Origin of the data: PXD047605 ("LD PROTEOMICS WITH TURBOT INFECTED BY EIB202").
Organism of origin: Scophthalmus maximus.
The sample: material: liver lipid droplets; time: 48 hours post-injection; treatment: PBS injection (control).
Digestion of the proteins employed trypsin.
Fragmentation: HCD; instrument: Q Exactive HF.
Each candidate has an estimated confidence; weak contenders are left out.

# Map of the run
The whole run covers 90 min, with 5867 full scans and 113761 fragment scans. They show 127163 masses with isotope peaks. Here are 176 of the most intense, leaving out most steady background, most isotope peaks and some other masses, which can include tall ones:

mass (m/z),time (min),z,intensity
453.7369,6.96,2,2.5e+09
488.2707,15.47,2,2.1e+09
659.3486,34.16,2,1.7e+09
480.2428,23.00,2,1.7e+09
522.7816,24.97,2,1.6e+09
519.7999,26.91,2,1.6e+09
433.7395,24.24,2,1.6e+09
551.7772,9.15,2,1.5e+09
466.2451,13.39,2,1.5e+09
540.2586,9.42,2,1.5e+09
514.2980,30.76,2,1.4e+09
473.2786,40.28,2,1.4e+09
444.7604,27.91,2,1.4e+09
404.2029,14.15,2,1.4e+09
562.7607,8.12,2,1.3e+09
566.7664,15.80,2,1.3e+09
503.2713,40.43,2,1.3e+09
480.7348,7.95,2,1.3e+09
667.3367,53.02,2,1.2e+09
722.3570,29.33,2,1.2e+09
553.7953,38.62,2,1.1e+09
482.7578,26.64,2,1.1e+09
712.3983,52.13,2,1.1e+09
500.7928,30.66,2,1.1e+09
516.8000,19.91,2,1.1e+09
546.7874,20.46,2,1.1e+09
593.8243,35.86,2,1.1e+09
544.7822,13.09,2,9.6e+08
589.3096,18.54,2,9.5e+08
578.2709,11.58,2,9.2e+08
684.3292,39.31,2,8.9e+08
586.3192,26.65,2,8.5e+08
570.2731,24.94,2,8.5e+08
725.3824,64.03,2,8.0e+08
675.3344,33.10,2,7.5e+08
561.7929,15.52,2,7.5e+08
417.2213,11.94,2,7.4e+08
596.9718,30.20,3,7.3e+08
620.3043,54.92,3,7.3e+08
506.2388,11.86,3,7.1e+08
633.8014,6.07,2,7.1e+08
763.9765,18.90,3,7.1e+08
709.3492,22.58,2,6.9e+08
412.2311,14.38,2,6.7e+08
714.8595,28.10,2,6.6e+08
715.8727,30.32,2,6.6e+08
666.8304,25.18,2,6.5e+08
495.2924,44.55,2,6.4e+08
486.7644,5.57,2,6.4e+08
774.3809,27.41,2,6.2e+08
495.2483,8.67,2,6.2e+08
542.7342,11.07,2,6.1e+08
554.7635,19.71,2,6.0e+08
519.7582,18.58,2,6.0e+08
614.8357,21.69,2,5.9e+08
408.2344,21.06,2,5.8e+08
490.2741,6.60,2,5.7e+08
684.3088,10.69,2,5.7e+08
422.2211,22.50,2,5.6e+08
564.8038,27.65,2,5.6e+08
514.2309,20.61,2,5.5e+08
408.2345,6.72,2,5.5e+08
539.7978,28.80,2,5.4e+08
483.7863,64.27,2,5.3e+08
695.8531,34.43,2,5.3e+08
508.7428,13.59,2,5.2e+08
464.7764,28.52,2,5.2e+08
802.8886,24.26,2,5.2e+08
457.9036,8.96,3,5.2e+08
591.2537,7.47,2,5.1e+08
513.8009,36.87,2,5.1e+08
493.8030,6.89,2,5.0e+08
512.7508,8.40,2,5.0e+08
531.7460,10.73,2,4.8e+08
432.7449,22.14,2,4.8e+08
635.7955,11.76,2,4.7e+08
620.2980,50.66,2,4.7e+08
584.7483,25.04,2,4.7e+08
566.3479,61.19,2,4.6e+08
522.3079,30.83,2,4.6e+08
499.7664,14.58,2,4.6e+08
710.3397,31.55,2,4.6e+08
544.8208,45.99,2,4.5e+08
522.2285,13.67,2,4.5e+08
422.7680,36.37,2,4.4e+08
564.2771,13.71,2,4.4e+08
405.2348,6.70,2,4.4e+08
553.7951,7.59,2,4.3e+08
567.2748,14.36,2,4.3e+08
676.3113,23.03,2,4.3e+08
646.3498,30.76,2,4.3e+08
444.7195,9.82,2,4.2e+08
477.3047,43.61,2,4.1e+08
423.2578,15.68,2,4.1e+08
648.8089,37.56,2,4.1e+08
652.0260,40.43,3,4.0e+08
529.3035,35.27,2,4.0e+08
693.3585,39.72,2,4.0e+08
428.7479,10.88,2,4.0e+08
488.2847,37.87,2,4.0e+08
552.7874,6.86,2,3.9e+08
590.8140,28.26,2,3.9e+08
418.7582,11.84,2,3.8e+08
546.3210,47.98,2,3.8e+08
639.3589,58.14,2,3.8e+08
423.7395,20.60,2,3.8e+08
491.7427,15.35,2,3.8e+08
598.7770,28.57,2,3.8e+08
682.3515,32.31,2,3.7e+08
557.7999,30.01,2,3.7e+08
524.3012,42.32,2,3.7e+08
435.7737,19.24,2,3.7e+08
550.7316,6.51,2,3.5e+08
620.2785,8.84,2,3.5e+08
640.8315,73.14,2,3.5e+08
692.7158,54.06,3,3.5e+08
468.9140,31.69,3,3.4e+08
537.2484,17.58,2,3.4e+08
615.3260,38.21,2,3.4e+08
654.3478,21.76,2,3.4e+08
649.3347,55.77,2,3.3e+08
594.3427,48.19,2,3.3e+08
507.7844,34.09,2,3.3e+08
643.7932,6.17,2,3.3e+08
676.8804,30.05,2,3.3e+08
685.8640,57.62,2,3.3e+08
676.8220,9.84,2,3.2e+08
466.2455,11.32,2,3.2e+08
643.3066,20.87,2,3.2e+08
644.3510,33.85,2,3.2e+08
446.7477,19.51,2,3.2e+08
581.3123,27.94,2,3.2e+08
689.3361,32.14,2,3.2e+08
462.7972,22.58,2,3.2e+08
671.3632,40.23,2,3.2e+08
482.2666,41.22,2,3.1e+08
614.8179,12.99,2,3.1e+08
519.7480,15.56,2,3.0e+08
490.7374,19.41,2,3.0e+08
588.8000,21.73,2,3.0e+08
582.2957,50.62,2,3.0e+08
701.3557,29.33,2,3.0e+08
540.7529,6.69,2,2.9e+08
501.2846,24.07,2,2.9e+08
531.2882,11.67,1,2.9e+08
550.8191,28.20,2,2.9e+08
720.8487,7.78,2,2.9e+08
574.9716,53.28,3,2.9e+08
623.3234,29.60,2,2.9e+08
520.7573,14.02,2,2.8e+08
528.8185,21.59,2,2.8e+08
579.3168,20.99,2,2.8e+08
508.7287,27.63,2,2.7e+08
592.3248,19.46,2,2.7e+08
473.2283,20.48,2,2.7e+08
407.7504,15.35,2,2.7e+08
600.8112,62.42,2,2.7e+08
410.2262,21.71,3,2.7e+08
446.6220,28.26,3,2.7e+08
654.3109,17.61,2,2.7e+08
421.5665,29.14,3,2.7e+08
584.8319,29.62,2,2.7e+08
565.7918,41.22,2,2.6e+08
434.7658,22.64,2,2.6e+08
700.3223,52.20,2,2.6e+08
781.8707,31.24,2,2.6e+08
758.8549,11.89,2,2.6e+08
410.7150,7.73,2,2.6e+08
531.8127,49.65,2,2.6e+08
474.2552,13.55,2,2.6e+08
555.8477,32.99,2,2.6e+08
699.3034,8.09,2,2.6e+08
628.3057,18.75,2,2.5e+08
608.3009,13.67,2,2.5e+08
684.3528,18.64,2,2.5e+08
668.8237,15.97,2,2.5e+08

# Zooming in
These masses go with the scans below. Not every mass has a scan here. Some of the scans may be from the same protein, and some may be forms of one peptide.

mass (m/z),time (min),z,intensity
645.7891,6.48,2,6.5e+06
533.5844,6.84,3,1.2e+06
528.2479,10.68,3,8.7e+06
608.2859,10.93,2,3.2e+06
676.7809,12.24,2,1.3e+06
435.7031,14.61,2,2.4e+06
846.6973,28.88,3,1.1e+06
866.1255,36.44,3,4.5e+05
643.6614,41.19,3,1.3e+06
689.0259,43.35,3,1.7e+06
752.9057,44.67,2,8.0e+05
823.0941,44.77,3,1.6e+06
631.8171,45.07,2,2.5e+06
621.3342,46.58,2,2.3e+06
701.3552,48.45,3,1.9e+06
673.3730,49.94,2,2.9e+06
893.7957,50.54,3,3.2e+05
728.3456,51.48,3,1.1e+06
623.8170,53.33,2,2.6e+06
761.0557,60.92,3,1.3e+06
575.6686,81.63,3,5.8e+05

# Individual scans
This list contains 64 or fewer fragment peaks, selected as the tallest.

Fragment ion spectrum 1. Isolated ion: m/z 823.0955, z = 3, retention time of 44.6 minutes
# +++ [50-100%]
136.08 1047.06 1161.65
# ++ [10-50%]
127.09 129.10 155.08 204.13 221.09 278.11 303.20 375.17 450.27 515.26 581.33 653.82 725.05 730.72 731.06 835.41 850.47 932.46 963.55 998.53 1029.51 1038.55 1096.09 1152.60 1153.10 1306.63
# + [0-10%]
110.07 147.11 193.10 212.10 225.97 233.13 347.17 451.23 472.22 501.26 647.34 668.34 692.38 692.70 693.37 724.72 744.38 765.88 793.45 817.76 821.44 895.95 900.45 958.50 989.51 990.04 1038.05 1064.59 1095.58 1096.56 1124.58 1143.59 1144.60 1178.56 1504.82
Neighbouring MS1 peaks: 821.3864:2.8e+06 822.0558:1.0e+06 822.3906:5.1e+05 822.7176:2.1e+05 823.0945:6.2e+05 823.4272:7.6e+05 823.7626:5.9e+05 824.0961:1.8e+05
Likeliest peptide: YGGPPPVSAHSGAQPTIGTEIFVGK 99%
Protein: Sorting nexin-14 (F2P81_003469, A0A6A4TNG5)
Ion assignments: 1047.06 = y21^2 | 136.08 = imm(Y) | 1161.65 = y11 | 850.47 = y8 | 998.53 = y20^2 | 581.33 = y11^2 | 278.11 = b3 | 127.09 = int GP-CO | 155.08 = int GP | 1153.10 = y24^2+i | 1306.63 = b14 | 1038.55 = y21-NH3^2 | 204.13 = y2 | 963.55 = y9 | 129.10 = y1-H2O | 375.17 = b4 | 221.09 = b2 | 450.27 = y4 | 1152.60 = y24^2 | 303.20 = y3 | 653.82 = b14^2 | 347.17 = a4 | 147.11 = y1 | 212.10 = int GGP | 110.07 = imm(H) | 472.22 = b5 | 821.44 = y16^2 | 1095.58 = y22^2 | 1178.56 = b13 | 793.45 = y7 | 1504.82 = y15 | 1064.59 = y10 | 1143.59 = y24-H2O^2 | 668.34 = b7 | 1038.05 = y21-H2O^2 | 193.10 = a2

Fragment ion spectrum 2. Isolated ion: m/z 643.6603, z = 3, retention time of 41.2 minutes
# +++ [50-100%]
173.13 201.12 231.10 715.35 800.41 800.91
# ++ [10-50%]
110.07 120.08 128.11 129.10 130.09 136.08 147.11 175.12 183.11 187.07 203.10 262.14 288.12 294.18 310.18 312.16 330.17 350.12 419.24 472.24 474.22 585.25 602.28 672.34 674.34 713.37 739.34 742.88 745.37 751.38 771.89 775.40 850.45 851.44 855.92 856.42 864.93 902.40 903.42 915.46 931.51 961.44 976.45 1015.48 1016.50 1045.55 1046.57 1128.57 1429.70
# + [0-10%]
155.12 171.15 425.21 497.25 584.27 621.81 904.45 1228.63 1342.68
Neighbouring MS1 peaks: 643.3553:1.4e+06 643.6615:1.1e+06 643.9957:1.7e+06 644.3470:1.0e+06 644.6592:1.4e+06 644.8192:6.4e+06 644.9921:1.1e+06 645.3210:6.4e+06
Likeliest peptide: VTEGLSDVILYHQPDDK 99%
Protein: a variant or close relative of Sorting nexin-14 (F2P81_003469, A0A6A4TNG5)
Ion assignments: 231.10 = int TE | 173.13 = a2 | 201.12 = b2 | 800.91 = y14^2+i | 715.35 = y12^2 | 800.41 = y14^2 | 474.22 = y4 | 203.10 = int TE-CO | 1015.48 = y8 | 129.10 = y1-H2O | 147.11 = y1 | 183.11 = b2-H2O | 262.14 = y2 | 136.08 = imm(Y) | 739.34 = y6 | 902.40 = y7 | 864.93 = y15^2 | 1128.57 = y9 | 915.46 = y16^2 | 330.17 = b3 | 312.16 = b3-H2O | 602.28 = y5 | 856.42 = y15-NH3^2 | 1429.70 = y12 | 288.12 = int TEG | 187.07 = int EG | 110.07 = imm(H) | 771.89 = y13^2 | 855.92 = y15-H2O^2 | 130.09 = y1-NH3 | 585.25 = y5-NH3 | 584.27 = y5-H2O

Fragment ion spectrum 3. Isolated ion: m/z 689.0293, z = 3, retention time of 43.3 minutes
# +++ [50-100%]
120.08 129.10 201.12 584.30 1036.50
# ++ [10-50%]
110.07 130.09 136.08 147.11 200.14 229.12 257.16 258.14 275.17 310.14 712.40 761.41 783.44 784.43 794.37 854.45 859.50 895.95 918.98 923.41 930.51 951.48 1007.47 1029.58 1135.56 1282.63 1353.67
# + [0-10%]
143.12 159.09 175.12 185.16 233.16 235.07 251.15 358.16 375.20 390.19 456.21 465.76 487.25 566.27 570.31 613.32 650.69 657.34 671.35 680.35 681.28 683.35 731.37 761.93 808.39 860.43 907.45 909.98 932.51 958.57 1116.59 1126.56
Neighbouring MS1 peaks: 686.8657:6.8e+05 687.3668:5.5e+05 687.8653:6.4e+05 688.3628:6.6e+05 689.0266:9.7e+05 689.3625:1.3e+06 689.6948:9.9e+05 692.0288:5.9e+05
Likeliest peptide: DLEGEHIEIVFAKPPDQK 90%
Protein: Sorting nexin-14 (F2P81_003469, A0A6A4TNG5)
Ion assignments: 584.30 = y5 | 129.10 = y1-H2O | 201.12 = a2 | 120.08 = imm(F) | 1036.50 = b9 | 923.41 = b8 | 930.51 = y8 | 1135.56 = b10 | 229.12 = b2 | 258.14 = y2-NH3 | 275.17 = y2 | 918.98 = y16^2 | 712.40 = y6 | 310.14 = int PPD | 783.44 = y7 | 854.45 = y15^2 | 257.16 = y2-H2O | 1353.67 = b12 | 147.11 = y1 | 895.95 = b16^2 | 200.14 = int AK | 1029.58 = y9 | 1282.63 = b11 | 110.07 = imm(H) | 130.09 = y1-NH3 | 794.37 = b7 | 909.98 = y16-H2O^2 | 681.28 = b6 | 358.16 = b3 | 465.76 = y8^2 | 487.25 = y4 | 251.15 = int HI | 683.35 = prec-NH3^3

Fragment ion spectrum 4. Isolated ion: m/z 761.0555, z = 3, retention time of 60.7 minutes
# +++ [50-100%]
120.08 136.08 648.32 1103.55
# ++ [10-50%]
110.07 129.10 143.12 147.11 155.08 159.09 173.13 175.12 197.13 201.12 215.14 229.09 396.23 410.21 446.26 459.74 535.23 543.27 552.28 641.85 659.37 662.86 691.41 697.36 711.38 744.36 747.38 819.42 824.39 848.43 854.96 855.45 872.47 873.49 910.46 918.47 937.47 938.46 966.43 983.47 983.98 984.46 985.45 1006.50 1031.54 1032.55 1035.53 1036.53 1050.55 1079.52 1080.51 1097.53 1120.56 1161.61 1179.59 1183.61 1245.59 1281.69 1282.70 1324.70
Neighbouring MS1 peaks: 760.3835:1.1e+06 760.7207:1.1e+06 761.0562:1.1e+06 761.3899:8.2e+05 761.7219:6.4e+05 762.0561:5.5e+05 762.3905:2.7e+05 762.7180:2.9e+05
Likeliest peptide: ALGHSQDTSSIFYNVVNAVEK selected as M+2 70%; ALGHSQDTSSIFYN(+0.98)VVNAVEK selected as M+1 10%; another sequence or form 20%
Protein: Glutathione hydrolase (ggt5a, A0A2U9BTG5), if the peptide is right
Ion assignments, taking the likeliest candidate: 120.08 = imm(F) | 136.08 = imm(Y) | 659.37 = y6 | 543.27 = y5-NH3 | 129.10 = y1-H2O | 966.43 = b10-H2O | 1036.53 = y9+i | 855.45 = y8-NH3 | 1035.53 = y9 | 147.11 = y1 | 1080.51 = b11-NH3 | 110.07 = imm(H) | 1079.52 = b11-H2O | 446.26 = y4 | 1097.53 = b11

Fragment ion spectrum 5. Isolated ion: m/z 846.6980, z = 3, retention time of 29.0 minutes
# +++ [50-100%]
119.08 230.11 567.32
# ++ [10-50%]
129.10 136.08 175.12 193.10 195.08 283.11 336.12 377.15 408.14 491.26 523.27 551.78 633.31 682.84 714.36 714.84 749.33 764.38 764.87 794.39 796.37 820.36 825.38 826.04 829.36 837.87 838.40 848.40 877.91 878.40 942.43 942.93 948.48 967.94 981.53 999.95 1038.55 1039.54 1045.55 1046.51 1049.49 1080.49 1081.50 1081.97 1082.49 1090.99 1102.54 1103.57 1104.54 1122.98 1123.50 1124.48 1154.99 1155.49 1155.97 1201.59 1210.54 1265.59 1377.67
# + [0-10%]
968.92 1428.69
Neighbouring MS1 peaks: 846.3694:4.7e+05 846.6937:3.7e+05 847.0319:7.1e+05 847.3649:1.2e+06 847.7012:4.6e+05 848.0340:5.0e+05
Likeliest peptide: TQM(+15.99)YDEYYYYGPPHM(+15.99)PPPTR 99%
Protein: Sorting nexin-14 (F2P81_003469, A0A6A4TNG5)
Ion assignments: 567.32 = y5 | 230.11 = b2 | 551.78 = y10^2 | 523.27 = y9^2 | 1102.54 = y10 | 136.08 = imm(Y) | 633.31 = y11^2 | 999.95 = y16^2 | 1155.49 = y18^2+i | 796.37 = y13^2 | 377.15 = b3 | 714.84 = y12^2 | 1265.59 = y11 | 1038.55 = y10-CH4SO | 942.93 = y15^2+i | 1154.99 = y18^2 | 878.40 = y14^2+i | 877.91 = y14^2 | 714.36 = y6 | 948.48 = y8 | 175.12 = y1 | 491.26 = y9-CH4SO^2 | 967.94 = y16-CH4SO^2 | 981.53 = y9-CH4SO | 408.14 = int YDE | 682.84 = y12-CH4SO^2 | 942.43 = y15^2 | 1428.69 = y12

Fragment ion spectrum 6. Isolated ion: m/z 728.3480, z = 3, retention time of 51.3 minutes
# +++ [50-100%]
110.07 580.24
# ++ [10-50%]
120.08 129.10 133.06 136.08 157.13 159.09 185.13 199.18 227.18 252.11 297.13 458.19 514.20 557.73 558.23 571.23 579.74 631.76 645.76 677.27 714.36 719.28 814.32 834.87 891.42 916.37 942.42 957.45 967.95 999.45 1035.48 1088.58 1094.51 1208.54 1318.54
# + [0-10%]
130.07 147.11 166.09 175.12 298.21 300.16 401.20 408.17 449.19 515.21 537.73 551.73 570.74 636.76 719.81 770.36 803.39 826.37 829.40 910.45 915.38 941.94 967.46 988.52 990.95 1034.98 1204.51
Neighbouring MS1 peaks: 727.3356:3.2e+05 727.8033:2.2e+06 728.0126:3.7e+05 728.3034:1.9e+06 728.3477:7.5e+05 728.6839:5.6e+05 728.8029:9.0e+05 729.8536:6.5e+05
Likeliest peptide: LADTLEM(+15.99)IANHGADAFYTGR selected as M+1 99%
Protein: Glutathione hydrolase (ggt5a, A0A2U9BTG5)
Ion assignments: 110.07 = imm(H) | 157.13 = a2 | 834.87 = y15^2 | 120.08 = imm(F) | 185.13 = b2 | 999.45 = y18^2 | 1035.48 = y19^2+i | 967.95 = y18-CH4SO^2+i | 891.42 = y16^2 | 136.08 = imm(Y) | 957.45 = y9 | 1094.51 = y10 | 714.36 = y6 | 1208.54 = y11 | 829.40 = y7 | 941.94 = y17^2 | 1034.98 = y19^2 | 770.36 = b15^2 | 175.12 = y1 | 990.95 = y18-NH3^2 | 401.20 = b4 | 826.37 = y15-NH3^2 | 967.46 = y18-CH4SO^2 | 300.16 = b3

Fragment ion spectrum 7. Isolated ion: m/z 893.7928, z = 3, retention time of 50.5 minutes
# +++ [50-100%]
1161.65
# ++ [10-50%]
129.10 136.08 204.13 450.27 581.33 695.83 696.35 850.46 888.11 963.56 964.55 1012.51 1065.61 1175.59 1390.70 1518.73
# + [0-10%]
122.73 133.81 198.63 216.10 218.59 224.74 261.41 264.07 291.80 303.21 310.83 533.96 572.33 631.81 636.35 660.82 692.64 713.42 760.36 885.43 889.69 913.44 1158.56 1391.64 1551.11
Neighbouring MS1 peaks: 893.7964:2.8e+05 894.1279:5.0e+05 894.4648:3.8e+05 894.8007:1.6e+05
Likeliest peptide: KYGGPPPESVYSGAQPTIGTEIFVGK 90%
Protein: a variant or close relative of Sorting nexin-14 (F2P81_003469, A0A6A4TNG5)
Ion assignments: 1161.65 = y11 | 581.33 = y11^2 | 850.46 = y8 | 136.08 = imm(Y) | 1518.73 = b15 | 129.10 = y1-H2O | 1012.51 = b10 | 204.13 = y2 | 963.56 = y9 | 1175.59 = b11 | 888.11 = prec-NH3^3 | 450.27 = y4 | 695.83 = b14^2 | 572.33 = y11-H2O^2 | 631.81 = b12^2 | 1158.56 = b11-NH3 | 216.10 = int SGA | 913.44 = b9 | 303.21 = y3 | 636.35 = y12-H2O^2

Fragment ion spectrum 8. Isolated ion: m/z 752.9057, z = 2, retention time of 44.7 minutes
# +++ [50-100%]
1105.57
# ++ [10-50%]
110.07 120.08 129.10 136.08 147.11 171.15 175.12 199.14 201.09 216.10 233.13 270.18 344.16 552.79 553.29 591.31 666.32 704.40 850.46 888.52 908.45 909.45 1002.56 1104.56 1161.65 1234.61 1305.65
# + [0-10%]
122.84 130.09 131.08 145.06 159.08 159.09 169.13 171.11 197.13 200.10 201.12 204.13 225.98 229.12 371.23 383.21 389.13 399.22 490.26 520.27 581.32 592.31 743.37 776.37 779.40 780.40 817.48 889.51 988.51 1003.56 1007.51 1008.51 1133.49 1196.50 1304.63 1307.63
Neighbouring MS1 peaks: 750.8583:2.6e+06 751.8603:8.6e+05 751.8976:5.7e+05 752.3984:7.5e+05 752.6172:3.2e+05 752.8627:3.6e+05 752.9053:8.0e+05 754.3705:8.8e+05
Relative to scan 1, this peptide measures about 962.47 Da lighter. Shared peaks include scan 1's y1, y2, y8, y11 and y11^2. Moved by the same mass: that scan's b14 to 344.16 (b4 here).
Likeliest peptide: SGAQPTIGTEIFVGK 85%; another sequence or form 15%
Protein: Sorting nexin-14 (F2P81_003469, A0A6A4TNG5)
Ion assignments: 1161.65 = y11 | 216.10 = b3 | 129.10 = y1-H2O | 120.08 = imm(F) | 850.46 = y8 | 344.16 = b4 | 147.11 = y1 | 204.13 = y2 | 145.06 = b2 | 581.32 = y11^2 | 130.09 = y1-NH3

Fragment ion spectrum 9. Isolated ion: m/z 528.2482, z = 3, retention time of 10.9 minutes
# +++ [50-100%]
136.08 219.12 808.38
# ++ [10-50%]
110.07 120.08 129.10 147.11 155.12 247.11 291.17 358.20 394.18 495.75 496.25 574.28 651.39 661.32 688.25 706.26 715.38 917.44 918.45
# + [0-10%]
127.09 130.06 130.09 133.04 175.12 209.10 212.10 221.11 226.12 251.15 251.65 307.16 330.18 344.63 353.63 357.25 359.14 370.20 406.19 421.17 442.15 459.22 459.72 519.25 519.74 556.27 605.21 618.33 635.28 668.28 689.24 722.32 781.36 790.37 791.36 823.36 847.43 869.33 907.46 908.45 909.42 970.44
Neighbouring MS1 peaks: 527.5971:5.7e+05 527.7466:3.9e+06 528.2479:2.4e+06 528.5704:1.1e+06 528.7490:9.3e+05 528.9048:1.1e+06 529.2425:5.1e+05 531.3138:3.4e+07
Likeliest peptide: HIHPQFTSEEMAR 90%
Protein: Glutathione hydrolase (ggt5a, A0A2U9BTG5)
Ion assignments: 110.07 = imm(H) | 120.08 = imm(F) | 370.20 = b3-H2O | 175.12 = y1 | 970.44 = y8 | 722.32 = y6 | 823.36 = y7 | 307.16 = b5^2 | 251.15 = b2 | 635.28 = y5
Probable co-eluting peptide: M(+15.99)VFSPADGSK, 2+, precursor 527.75. Ions: 147.11 = y1 | 247.11 = b2 | 291.17 = y3 | 394.18 = b3 | 406.19 = y4 | 574.28 = y6 | 661.32 = y7 | 808.38 = y8

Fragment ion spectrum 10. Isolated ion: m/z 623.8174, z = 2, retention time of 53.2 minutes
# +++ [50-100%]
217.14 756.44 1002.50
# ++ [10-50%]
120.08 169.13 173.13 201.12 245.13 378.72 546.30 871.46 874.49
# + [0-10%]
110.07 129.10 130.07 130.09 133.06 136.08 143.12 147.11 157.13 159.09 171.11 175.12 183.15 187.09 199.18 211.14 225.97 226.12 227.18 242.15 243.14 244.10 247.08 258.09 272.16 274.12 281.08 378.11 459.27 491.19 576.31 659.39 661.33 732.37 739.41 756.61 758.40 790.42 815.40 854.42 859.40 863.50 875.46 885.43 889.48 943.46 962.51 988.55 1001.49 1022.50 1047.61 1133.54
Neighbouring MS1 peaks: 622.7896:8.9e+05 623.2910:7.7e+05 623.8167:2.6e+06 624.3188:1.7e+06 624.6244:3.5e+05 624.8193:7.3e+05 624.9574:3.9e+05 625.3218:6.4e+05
Likeliest peptide: LMMDPLSGLNR 99%
Protein: Sorting nexin-14 (F2P81_003469, A0A6A4TNG5)
Ion assignments: 756.44 = y7 | 217.14 = a2 | 1002.50 = y9 | 245.13 = b2 | 871.46 = y8 | 378.72 = y7^2 | 546.30 = y5 | 173.13 = int LS-CO | 201.12 = int LS | 459.27 = y4 | 175.12 = y1 | 1133.54 = y10 | 491.19 = b4 | 378.11 = int MMD | 659.39 = y6 | 143.12 = int GL-CO | 183.15 = int PL-CO | 739.41 = y7-NH3 | 211.14 = int PL | 247.08 = int MD | 171.11 = int GL

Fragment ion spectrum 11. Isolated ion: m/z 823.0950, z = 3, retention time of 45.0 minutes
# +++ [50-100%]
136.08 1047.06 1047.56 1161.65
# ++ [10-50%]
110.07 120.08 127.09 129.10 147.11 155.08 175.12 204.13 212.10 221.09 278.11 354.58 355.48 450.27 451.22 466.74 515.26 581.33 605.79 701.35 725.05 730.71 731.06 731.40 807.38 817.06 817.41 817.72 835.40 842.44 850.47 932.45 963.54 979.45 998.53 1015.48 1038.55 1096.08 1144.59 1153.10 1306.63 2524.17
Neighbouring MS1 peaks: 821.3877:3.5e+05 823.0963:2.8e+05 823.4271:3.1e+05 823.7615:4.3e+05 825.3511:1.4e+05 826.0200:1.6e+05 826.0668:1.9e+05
The same precursor as scan 1 and at about the same time. The peaks in common include scan 1's y1, y2, y4, y8, y11, y11^2, y20^2 and y21^2.
Likeliest peptide: YGGPPPVSAHSGAQPTIGTEIFVGK 90%
Protein: Sorting nexin-14 (F2P81_003469, A0A6A4TNG5)
Ion assignments: 1047.56 = y21^2+i | 136.08 = imm(Y) | 1047.06 = y21^2 | 1161.65 = y11 | 998.53 = y20^2 | 127.09 = int GP-CO | 850.47 = y8 | 120.08 = imm(F) | 581.33 = y11^2 | 450.27 = y4 | 204.13 = y2 | 221.09 = b2 | 155.08 = int GP | 129.10 = y1-H2O | 212.10 = int GGP | 278.11 = b3 | 1306.63 = b14 | 1038.55 = y21-NH3^2 | 147.11 = y1 | 817.41 = prec-NH3^3 | 110.07 = imm(H)

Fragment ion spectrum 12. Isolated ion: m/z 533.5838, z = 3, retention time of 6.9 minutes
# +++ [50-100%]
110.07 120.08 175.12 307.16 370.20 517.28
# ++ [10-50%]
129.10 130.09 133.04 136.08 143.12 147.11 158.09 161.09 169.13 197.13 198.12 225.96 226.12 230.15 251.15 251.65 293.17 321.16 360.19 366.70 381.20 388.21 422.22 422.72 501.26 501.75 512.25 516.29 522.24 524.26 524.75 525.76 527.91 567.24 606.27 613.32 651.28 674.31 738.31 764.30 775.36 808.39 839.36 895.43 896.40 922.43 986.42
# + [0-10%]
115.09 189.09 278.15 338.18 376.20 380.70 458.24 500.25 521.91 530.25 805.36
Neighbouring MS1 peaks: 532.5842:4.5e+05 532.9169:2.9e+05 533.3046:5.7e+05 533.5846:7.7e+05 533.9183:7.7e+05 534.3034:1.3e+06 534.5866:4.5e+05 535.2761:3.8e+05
Relative to scan 9, the neutral mass is about 16.01 Da heavier. Recurring here: scan 9's b2, b5^2 and y1. Moved by the same mass: that scan's y5 to 651.28, y6 to 738.31, y7 to 839.36, y8 to 986.42.
Likeliest peptide: HIHPQFTSEEM(+15.99)AR 99%
Protein: Glutathione hydrolase (ggt5a, A0A2U9BTG5)
Ion assignments: 175.12 = y1 | 370.20 = b3-H2O | 307.16 = b5^2 | 110.07 = imm(H) | 120.08 = imm(F) | 738.31 = y6 | 986.42 = y8 | 226.12 = int PQ | 674.31 = y6-CH4SO | 388.21 = b3 | 922.43 = y8-CH4SO | 839.36 = y7 | 775.36 = y7-CH4SO | 251.15 = b2 | 522.24 = y4 | 512.25 = prec-CH4SO^3 | 651.28 = y5 | 161.09 = int TS-CO | 613.32 = b5 | 158.09 = y1-NH3 | 527.91 = prec-NH3^3 | 422.72 = b7-H2O^2+i | 606.27 = y10^2 | 198.12 = int PQ-CO | 422.22 = b7-H2O^2 | 189.09 = int TS | 380.70 = b6^2 | 458.24 = y4-CH4SO | 530.25 = b9-H2O^2

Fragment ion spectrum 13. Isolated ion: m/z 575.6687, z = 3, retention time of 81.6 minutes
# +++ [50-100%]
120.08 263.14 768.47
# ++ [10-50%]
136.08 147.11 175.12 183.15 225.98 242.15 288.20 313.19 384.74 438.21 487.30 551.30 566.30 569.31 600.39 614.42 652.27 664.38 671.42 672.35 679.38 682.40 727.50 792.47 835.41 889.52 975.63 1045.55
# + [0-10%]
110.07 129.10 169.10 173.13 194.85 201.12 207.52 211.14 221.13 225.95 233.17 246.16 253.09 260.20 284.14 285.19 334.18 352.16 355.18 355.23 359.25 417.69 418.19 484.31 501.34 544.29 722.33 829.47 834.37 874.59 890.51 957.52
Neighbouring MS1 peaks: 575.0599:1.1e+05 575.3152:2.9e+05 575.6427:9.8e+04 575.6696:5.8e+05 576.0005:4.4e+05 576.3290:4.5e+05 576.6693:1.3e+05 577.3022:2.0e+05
Likeliest peptide: LPWATLFQPAIQLAR 99%
Protein: Glutathione hydrolase (ggt5a, A0A2U9BTG5)
Ion assignments: 120.08 = imm(F) | 768.47 = y7 | 682.40 = b6 | 600.39 = y5 | 384.74 = y7^2 | 242.15 = int IQ | 487.30 = y4 | 313.19 = int AIQ | 664.38 = b6-H2O | 671.42 = y6 | 569.31 = b5 | 183.15 = a2 | 175.12 = y1 | 551.30 = b5-H2O | 169.10 = int PA | 957.52 = b8 | 355.18 = int PWA | 211.14 = b2 | 359.25 = y3 | 829.47 = b7 | 246.16 = y2

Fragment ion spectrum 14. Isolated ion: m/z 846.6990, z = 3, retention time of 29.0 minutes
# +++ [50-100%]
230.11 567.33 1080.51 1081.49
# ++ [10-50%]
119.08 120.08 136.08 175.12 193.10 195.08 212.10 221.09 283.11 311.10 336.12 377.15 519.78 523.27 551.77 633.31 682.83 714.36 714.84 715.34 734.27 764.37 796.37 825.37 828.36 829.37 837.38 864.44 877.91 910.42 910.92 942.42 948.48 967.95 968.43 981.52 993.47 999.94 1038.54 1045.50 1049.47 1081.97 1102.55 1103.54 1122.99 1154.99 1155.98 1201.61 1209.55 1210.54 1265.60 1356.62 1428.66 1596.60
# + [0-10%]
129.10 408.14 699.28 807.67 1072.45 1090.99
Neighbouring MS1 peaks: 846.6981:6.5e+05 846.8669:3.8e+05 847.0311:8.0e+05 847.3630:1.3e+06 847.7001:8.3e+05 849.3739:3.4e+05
The same precursor as scan 5 and at about the same time. Shared peaks include scan 5's y11, y11^2, y12^2, y13^2, y14^2, y15^2, y16^2 and y18^2.
Likeliest peptide: TQM(+15.99)YDEYYYYGPPHM(+15.99)PPPTR 99%
Protein: Sorting nexin-14 (F2P81_003469, A0A6A4TNG5)
Ion assignments: 567.33 = y5 | 230.11 = b2 | 523.27 = y9^2 | 999.94 = y16^2 | 136.08 = imm(Y) | 1102.55 = y10 | 633.31 = y11^2 | 796.37 = y13^2 | 1122.99 = y18-CH4SO^2 | 551.77 = y10^2 | 1154.99 = y18^2 | 715.34 = y12^2+i | 377.15 = b3 | 714.84 = y12^2 | 877.91 = y14^2 | 1045.50 = y9 | 1428.66 = y12 | 967.95 = y16-CH4SO^2 | 942.42 = y15^2 | 714.36 = y6 | 1265.60 = y11 | 175.12 = y1 | 1201.61 = y11-CH4SO | 519.78 = y10-CH4SO^2 | 212.10 = b2-H2O | 311.10 = int M(+15.99)Y | 910.42 = y15-CH4SO^2 | 948.48 = y8 | 408.14 = int YDE | 1072.45 = y17-H2O^2
Probable co-eluting peptide: GYDFESETDTESIAK, 2+, precursor 846.37. Ions: 221.09 = b2 | 336.12 = b3 | 993.47 = y9 | 1080.51 = y10 | 1209.55 = y11 | 1356.62 = y12

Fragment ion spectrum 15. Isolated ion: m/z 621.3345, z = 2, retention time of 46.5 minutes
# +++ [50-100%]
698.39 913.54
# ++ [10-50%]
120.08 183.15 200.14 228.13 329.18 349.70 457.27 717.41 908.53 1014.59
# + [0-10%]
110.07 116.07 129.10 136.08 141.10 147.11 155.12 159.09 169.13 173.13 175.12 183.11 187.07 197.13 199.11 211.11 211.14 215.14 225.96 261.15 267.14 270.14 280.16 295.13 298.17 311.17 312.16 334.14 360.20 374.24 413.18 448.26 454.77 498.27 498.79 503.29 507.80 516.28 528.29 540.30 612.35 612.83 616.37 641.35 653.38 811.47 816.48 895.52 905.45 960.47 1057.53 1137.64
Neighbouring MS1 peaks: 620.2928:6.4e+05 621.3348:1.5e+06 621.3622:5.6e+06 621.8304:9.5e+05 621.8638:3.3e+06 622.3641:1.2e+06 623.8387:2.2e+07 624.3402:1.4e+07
Likeliest peptide: EGFPIPQIQGR 99%
Protein: Glutathione hydrolase (ggt5a, A0A2U9BTG5)
Ion assignments: 698.39 = y6 | 908.53 = y8 | 120.08 = imm(F) | 349.70 = y6^2 | 187.07 = b2 | 454.77 = y8^2 | 175.12 = y1 | 334.14 = b3 | 811.47 = y7 | 413.18 = b4-H2O | 360.20 = y3 | 528.29 = y9^2
Probable co-eluting peptide: NLTPVTLELGGK, 2+, precursor 621.36. Ions: 147.11 = y1 | 228.13 = b2 | 261.15 = y3 | 329.18 = b3 | 374.24 = y4 | 616.37 = y6 | 717.41 = y7 | 816.48 = y8 | 913.54 = y9

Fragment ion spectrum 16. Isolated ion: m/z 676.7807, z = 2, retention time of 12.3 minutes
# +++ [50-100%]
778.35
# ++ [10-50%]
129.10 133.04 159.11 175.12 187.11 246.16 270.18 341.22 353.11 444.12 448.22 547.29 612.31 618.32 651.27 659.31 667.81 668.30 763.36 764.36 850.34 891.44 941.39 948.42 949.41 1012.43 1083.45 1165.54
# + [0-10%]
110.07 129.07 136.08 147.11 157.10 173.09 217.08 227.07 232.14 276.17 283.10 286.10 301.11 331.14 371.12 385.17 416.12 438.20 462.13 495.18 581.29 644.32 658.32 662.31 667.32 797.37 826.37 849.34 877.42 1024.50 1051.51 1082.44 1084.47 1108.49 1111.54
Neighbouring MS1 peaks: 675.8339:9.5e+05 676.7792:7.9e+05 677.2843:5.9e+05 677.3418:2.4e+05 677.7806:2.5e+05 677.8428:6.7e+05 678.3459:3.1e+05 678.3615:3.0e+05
Likeliest peptide: EDGC(+57.02)IC(+57.02)AVSDAR 99%
Protein: Glutathione hydrolase (ggt5a, A0A2U9BTG5)
Ion assignments: 778.35 = y7 | 618.32 = y6 | 891.44 = y8 | 246.16 = y2 | 448.22 = y4 | 175.12 = y1 | 547.29 = y5 | 133.04 = imm(C(cam)) | 444.12 = b4-H2O | 462.13 = b4 | 1108.49 = y10 | 217.08 = a2 | 331.14 = int GC(+57.02)I | 227.07 = b2-H2O

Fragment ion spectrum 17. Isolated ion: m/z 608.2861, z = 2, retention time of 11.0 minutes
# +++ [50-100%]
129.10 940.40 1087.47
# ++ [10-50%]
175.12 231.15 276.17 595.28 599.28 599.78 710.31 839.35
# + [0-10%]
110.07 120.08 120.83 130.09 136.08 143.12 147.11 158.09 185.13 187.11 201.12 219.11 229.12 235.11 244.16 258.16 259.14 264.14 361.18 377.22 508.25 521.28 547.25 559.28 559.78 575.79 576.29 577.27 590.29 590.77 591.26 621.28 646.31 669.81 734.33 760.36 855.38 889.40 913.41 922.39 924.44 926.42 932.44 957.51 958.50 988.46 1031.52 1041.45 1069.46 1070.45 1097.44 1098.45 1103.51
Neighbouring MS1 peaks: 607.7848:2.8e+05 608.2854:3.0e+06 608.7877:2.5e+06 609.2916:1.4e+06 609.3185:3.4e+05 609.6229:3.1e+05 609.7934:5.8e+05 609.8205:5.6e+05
Likeliest peptide: KFTEDSFADR 99%
Protein: Glutathione hydrolase (ggt5a, A0A2U9BTG5)
Ion assignments: 940.40 = y8 | 1087.47 = y9 | 599.78 = prec-NH3^2 | 175.12 = y1 | 595.28 = y5 | 839.35 = y7 | 599.28 = prec-H2O^2 | 710.31 = y6 | 276.17 = b2 | 120.08 = imm(F) | 922.39 = y8-H2O | 1069.46 = y9-H2O | 258.16 = b2-H2O | 259.14 = b2-NH3 | 1041.45 = b9 | 508.25 = y4 | 1070.45 = y9-NH3 | 577.27 = y5-H2O | 621.28 = b5 | 361.18 = y3 | 926.42 = b8 | 377.22 = b3 | 158.09 = y1-NH3 | 219.11 = int FA | 855.38 = b7 | 235.11 = int SF

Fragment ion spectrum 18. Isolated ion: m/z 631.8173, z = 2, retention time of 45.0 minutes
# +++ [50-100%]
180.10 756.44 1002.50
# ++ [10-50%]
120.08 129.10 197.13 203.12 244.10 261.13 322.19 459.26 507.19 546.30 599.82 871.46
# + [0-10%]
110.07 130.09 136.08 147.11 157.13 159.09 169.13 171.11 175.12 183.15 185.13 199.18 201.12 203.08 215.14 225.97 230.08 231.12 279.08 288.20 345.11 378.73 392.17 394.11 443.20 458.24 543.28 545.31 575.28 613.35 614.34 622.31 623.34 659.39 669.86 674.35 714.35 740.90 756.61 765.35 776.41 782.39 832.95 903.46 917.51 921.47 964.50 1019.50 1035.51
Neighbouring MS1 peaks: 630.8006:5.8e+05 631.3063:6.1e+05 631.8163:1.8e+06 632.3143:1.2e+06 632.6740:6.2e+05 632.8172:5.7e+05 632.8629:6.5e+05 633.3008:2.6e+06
Relative to scan 10, the neutral mass is about 16.00 Da heavier. The peaks in common include that scan's y1, y4, y5, y6, y7, y7^2, y8 and y9. Moved by the same mass: that scan's b2 to 261.13, b4 to 507.19.
Likeliest peptide: LM(+15.99)MDPLSGLNR 99%
Protein: Sorting nexin-14 (F2P81_003469, A0A6A4TNG5)
Ion assignments: 756.44 = y7 | 1002.50 = y9 | 261.13 = b2 | 871.46 = y8 | 546.30 = y5 | 459.26 = y4 | 507.19 = b4 | 197.13 = b2-CH4SO | 175.12 = y1 | 394.11 = int M(+15.99)MD | 659.39 = y6 | 443.20 = b4-CH4SO | 201.12 = int LS | 279.08 = int M(+15.99)M | 378.73 = y7^2 | 392.17 = b3 | 171.11 = int GL

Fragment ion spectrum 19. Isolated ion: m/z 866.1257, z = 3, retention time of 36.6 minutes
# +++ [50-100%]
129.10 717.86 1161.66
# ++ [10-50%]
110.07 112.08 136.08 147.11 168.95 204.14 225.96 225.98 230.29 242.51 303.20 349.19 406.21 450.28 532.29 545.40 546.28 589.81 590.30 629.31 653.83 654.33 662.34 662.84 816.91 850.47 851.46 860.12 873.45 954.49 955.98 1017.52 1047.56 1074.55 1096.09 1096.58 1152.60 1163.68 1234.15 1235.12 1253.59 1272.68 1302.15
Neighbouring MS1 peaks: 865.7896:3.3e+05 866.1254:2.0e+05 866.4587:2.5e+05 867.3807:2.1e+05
Likeliest peptide: KYGGPPPVSAHSGAQPTIGTEIFVGK selected as M+1 99%
Protein: Sorting nexin-14 (F2P81_003469, A0A6A4TNG5)
Ion assignments: 717.86 = b15^2 | 1161.66 = y11 | 129.10 = y1-H2O | 654.33 = b14^2+i | 204.14 = y2 | 653.83 = b14^2 | 860.12 = prec-NH3^3 | 1152.60 = y24^2 | 136.08 = imm(Y) | 1074.55 = b11-NH3 | 850.47 = y8 | 1047.56 = y10-NH3 | 816.91 = b17^2 | 110.07 = imm(H) | 1234.15 = y25^2 | 546.28 = b11^2 | 873.45 = b18^2 | 147.11 = y1 | 954.49 = b10 | 303.20 = y3 | 1272.68 = y12-NH3 | 406.21 = b4 | 589.81 = b12^2 | 450.28 = y4 | 349.19 = b3

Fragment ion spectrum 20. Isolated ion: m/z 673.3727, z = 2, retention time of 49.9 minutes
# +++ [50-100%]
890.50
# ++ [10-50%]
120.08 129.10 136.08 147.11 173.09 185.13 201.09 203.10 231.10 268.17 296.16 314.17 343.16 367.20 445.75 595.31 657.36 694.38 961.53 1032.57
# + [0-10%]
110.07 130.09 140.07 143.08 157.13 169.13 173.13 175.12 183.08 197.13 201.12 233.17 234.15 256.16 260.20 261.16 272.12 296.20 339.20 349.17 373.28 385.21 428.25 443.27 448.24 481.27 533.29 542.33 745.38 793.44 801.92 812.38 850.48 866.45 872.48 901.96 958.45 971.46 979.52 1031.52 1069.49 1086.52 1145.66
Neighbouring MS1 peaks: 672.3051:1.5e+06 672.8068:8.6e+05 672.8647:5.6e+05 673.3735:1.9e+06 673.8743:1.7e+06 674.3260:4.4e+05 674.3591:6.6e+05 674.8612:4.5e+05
Likeliest peptide: EAIAAPVVFVDSK 99%
Protein: Glutathione hydrolase (ggt5a, A0A2U9BTG5)
Ion assignments: 890.50 = y8 | 201.09 = b2 | 1032.57 = y10 | 961.53 = y9 | 296.16 = b3-H2O | 367.20 = b4-H2O | 120.08 = imm(F) | 595.31 = y5 | 314.17 = b3 | 147.11 = y1 | 694.38 = y6 | 445.75 = y8^2 | 185.13 = int AI | 173.09 = a2 | 129.10 = y1-H2O | 657.36 = int PVVFVD | 268.17 = int APV | 183.08 = b2-H2O | 385.21 = b4 | 130.09 = y1-NH3 | 296.20 = int PVV | 448.24 = y4 | 349.17 = y3 | 197.13 = int PV | 1145.66 = y11 | 256.16 = int AIA | 157.13 = int AI-CO | 143.08 = int AA | 542.33 = int PVVFV | 234.15 = y2 | 481.27 = y9^2 | 872.48 = y8-H2O | 169.13 = int PV-CO | 793.44 = y7 | 339.20 = int AAPV

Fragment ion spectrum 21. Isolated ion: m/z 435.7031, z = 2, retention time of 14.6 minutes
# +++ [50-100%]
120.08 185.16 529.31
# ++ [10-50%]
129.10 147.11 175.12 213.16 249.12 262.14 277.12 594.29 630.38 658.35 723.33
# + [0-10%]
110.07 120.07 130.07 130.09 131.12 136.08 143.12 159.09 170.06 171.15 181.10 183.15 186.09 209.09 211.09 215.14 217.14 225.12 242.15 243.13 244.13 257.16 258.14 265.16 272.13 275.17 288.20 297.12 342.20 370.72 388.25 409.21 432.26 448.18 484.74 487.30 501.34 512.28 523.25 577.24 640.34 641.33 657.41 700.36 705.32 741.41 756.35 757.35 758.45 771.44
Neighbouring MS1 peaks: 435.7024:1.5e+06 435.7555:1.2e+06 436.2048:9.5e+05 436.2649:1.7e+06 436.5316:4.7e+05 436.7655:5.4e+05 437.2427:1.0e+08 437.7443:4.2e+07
Likeliest peptide: FEANFDK 99%
Protein: Glutathione hydrolase (ggt5a, A0A2U9BTG5)
Ion assignments: 120.08 = imm(F) | 594.29 = y5 | 249.12 = a2 | 723.33 = y6 | 129.10 = y1-H2O | 147.11 = y1 | 262.14 = y2 | 277.12 = b2 | 409.21 = y3 | 523.25 = y4 | 705.32 = y6-H2O | 130.09 = y1-NH3 | 448.18 = int ANFD | 244.13 = y2-H2O

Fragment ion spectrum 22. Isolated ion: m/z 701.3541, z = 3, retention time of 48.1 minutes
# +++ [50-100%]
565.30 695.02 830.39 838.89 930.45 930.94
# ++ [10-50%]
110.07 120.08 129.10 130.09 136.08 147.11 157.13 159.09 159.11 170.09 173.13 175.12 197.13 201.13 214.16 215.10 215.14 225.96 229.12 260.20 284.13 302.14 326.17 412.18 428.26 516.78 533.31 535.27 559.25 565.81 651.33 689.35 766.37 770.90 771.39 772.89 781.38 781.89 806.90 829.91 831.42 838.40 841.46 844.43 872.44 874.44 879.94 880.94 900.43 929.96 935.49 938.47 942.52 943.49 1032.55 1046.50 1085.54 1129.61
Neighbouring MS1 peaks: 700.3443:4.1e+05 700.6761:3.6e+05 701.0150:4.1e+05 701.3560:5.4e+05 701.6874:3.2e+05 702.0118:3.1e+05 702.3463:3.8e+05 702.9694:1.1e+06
Likeliest peptide: VDSIFPGEQPPSSM(+15.99)SPAVLK 90%
Protein: Glutathione hydrolase (ggt5a, A0A2U9BTG5)
Ion assignments: 565.30 = y11^2 | 120.08 = imm(F) | 129.10 = y1-H2O | 412.18 = int PGEQ | 147.11 = y1 | 1129.61 = y11 | 284.13 = b3-H2O | 302.14 = b3 | 771.39 = y15^2+i | 770.90 = y15^2 | 215.10 = b2 | 1032.55 = y10 | 844.43 = y16^2 | 260.20 = y2 | 130.09 = y1-NH3 | 935.49 = y9

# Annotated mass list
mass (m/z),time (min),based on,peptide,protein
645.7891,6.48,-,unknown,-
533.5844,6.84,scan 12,HIHPQFTSEEM(+15.99)AR,ggt5a
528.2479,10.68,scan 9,HIHPQFTSEEMAR,ggt5a
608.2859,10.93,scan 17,KFTEDSFADR,ggt5a
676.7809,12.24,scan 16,EDGC(+57.02)IC(+57.02)AVSDAR,ggt5a
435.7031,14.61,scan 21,FEANFDK,ggt5a
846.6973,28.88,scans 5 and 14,TQM(+15.99)YDEYYYYGPPHM(+15.99)PPPTR,Sorting nexin-14 (A0A6A4TNG5)
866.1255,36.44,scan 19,KYGGPPPVSAHSGAQPTIGTEIFVGK selected as M+1,Sorting nexin-14 (A0A6A4TNG5)
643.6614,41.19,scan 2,VTEGLSDVILYHQPDDK,a variant or close relative of Sorting nexin-14 (A0A6A4TNG5)
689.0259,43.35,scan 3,DLEGEHIEIVFAKPPDQK,Sorting nexin-14 (A0A6A4TNG5)
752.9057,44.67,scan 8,SGAQPTIGTEIFVGK,Sorting nexin-14 (A0A6A4TNG5)
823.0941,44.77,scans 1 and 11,YGGPPPVSAHSGAQPTIGTEIFVGK,Sorting nexin-14 (A0A6A4TNG5)
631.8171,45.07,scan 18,LM(+15.99)MDPLSGLNR,Sorting nexin-14 (A0A6A4TNG5)
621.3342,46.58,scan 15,EGFPIPQIQGR,ggt5a
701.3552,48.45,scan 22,VDSIFPGEQPPSSM(+15.99)SPAVLK,ggt5a
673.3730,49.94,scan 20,EAIAAPVVFVDSK,ggt5a
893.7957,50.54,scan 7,KYGGPPPESVYSGAQPTIGTEIFVGK,a variant or close relative of Sorting nexin-14 (A0A6A4TNG5)
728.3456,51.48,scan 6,LADTLEM(+15.99)IANHGADAFYTGR selected as M+1,ggt5a
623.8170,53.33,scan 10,LMMDPLSGLNR,Sorting nexin-14 (A0A6A4TNG5)
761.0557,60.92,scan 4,ALGHSQDTSSIFYNVVNAVEK selected as M+2 (uncertain),"ggt5a, if the peptide is right"
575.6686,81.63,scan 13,LPWATLFQPAIQLAR,ggt5a

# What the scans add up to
- Scans 1, 2, 3, 5, 7, 8, 10, 11, 14, 18 and 19: 8 peptides of Sorting nexin-14 (F2P81_003469, A0A6A4TNG5) or of its close relatives.
- Scans 6, 9, 12, 13, 15, 16, 17, 20, 21 and 22: 9 peptides of Glutathione hydrolase (ggt5a, A0A2U9BTG5). These scans cover residues 154-179, 215-234, 329-351, 425-444, 480-492, 497-503 and 532-543 of its 551 residues. Scan 4 may belong here too.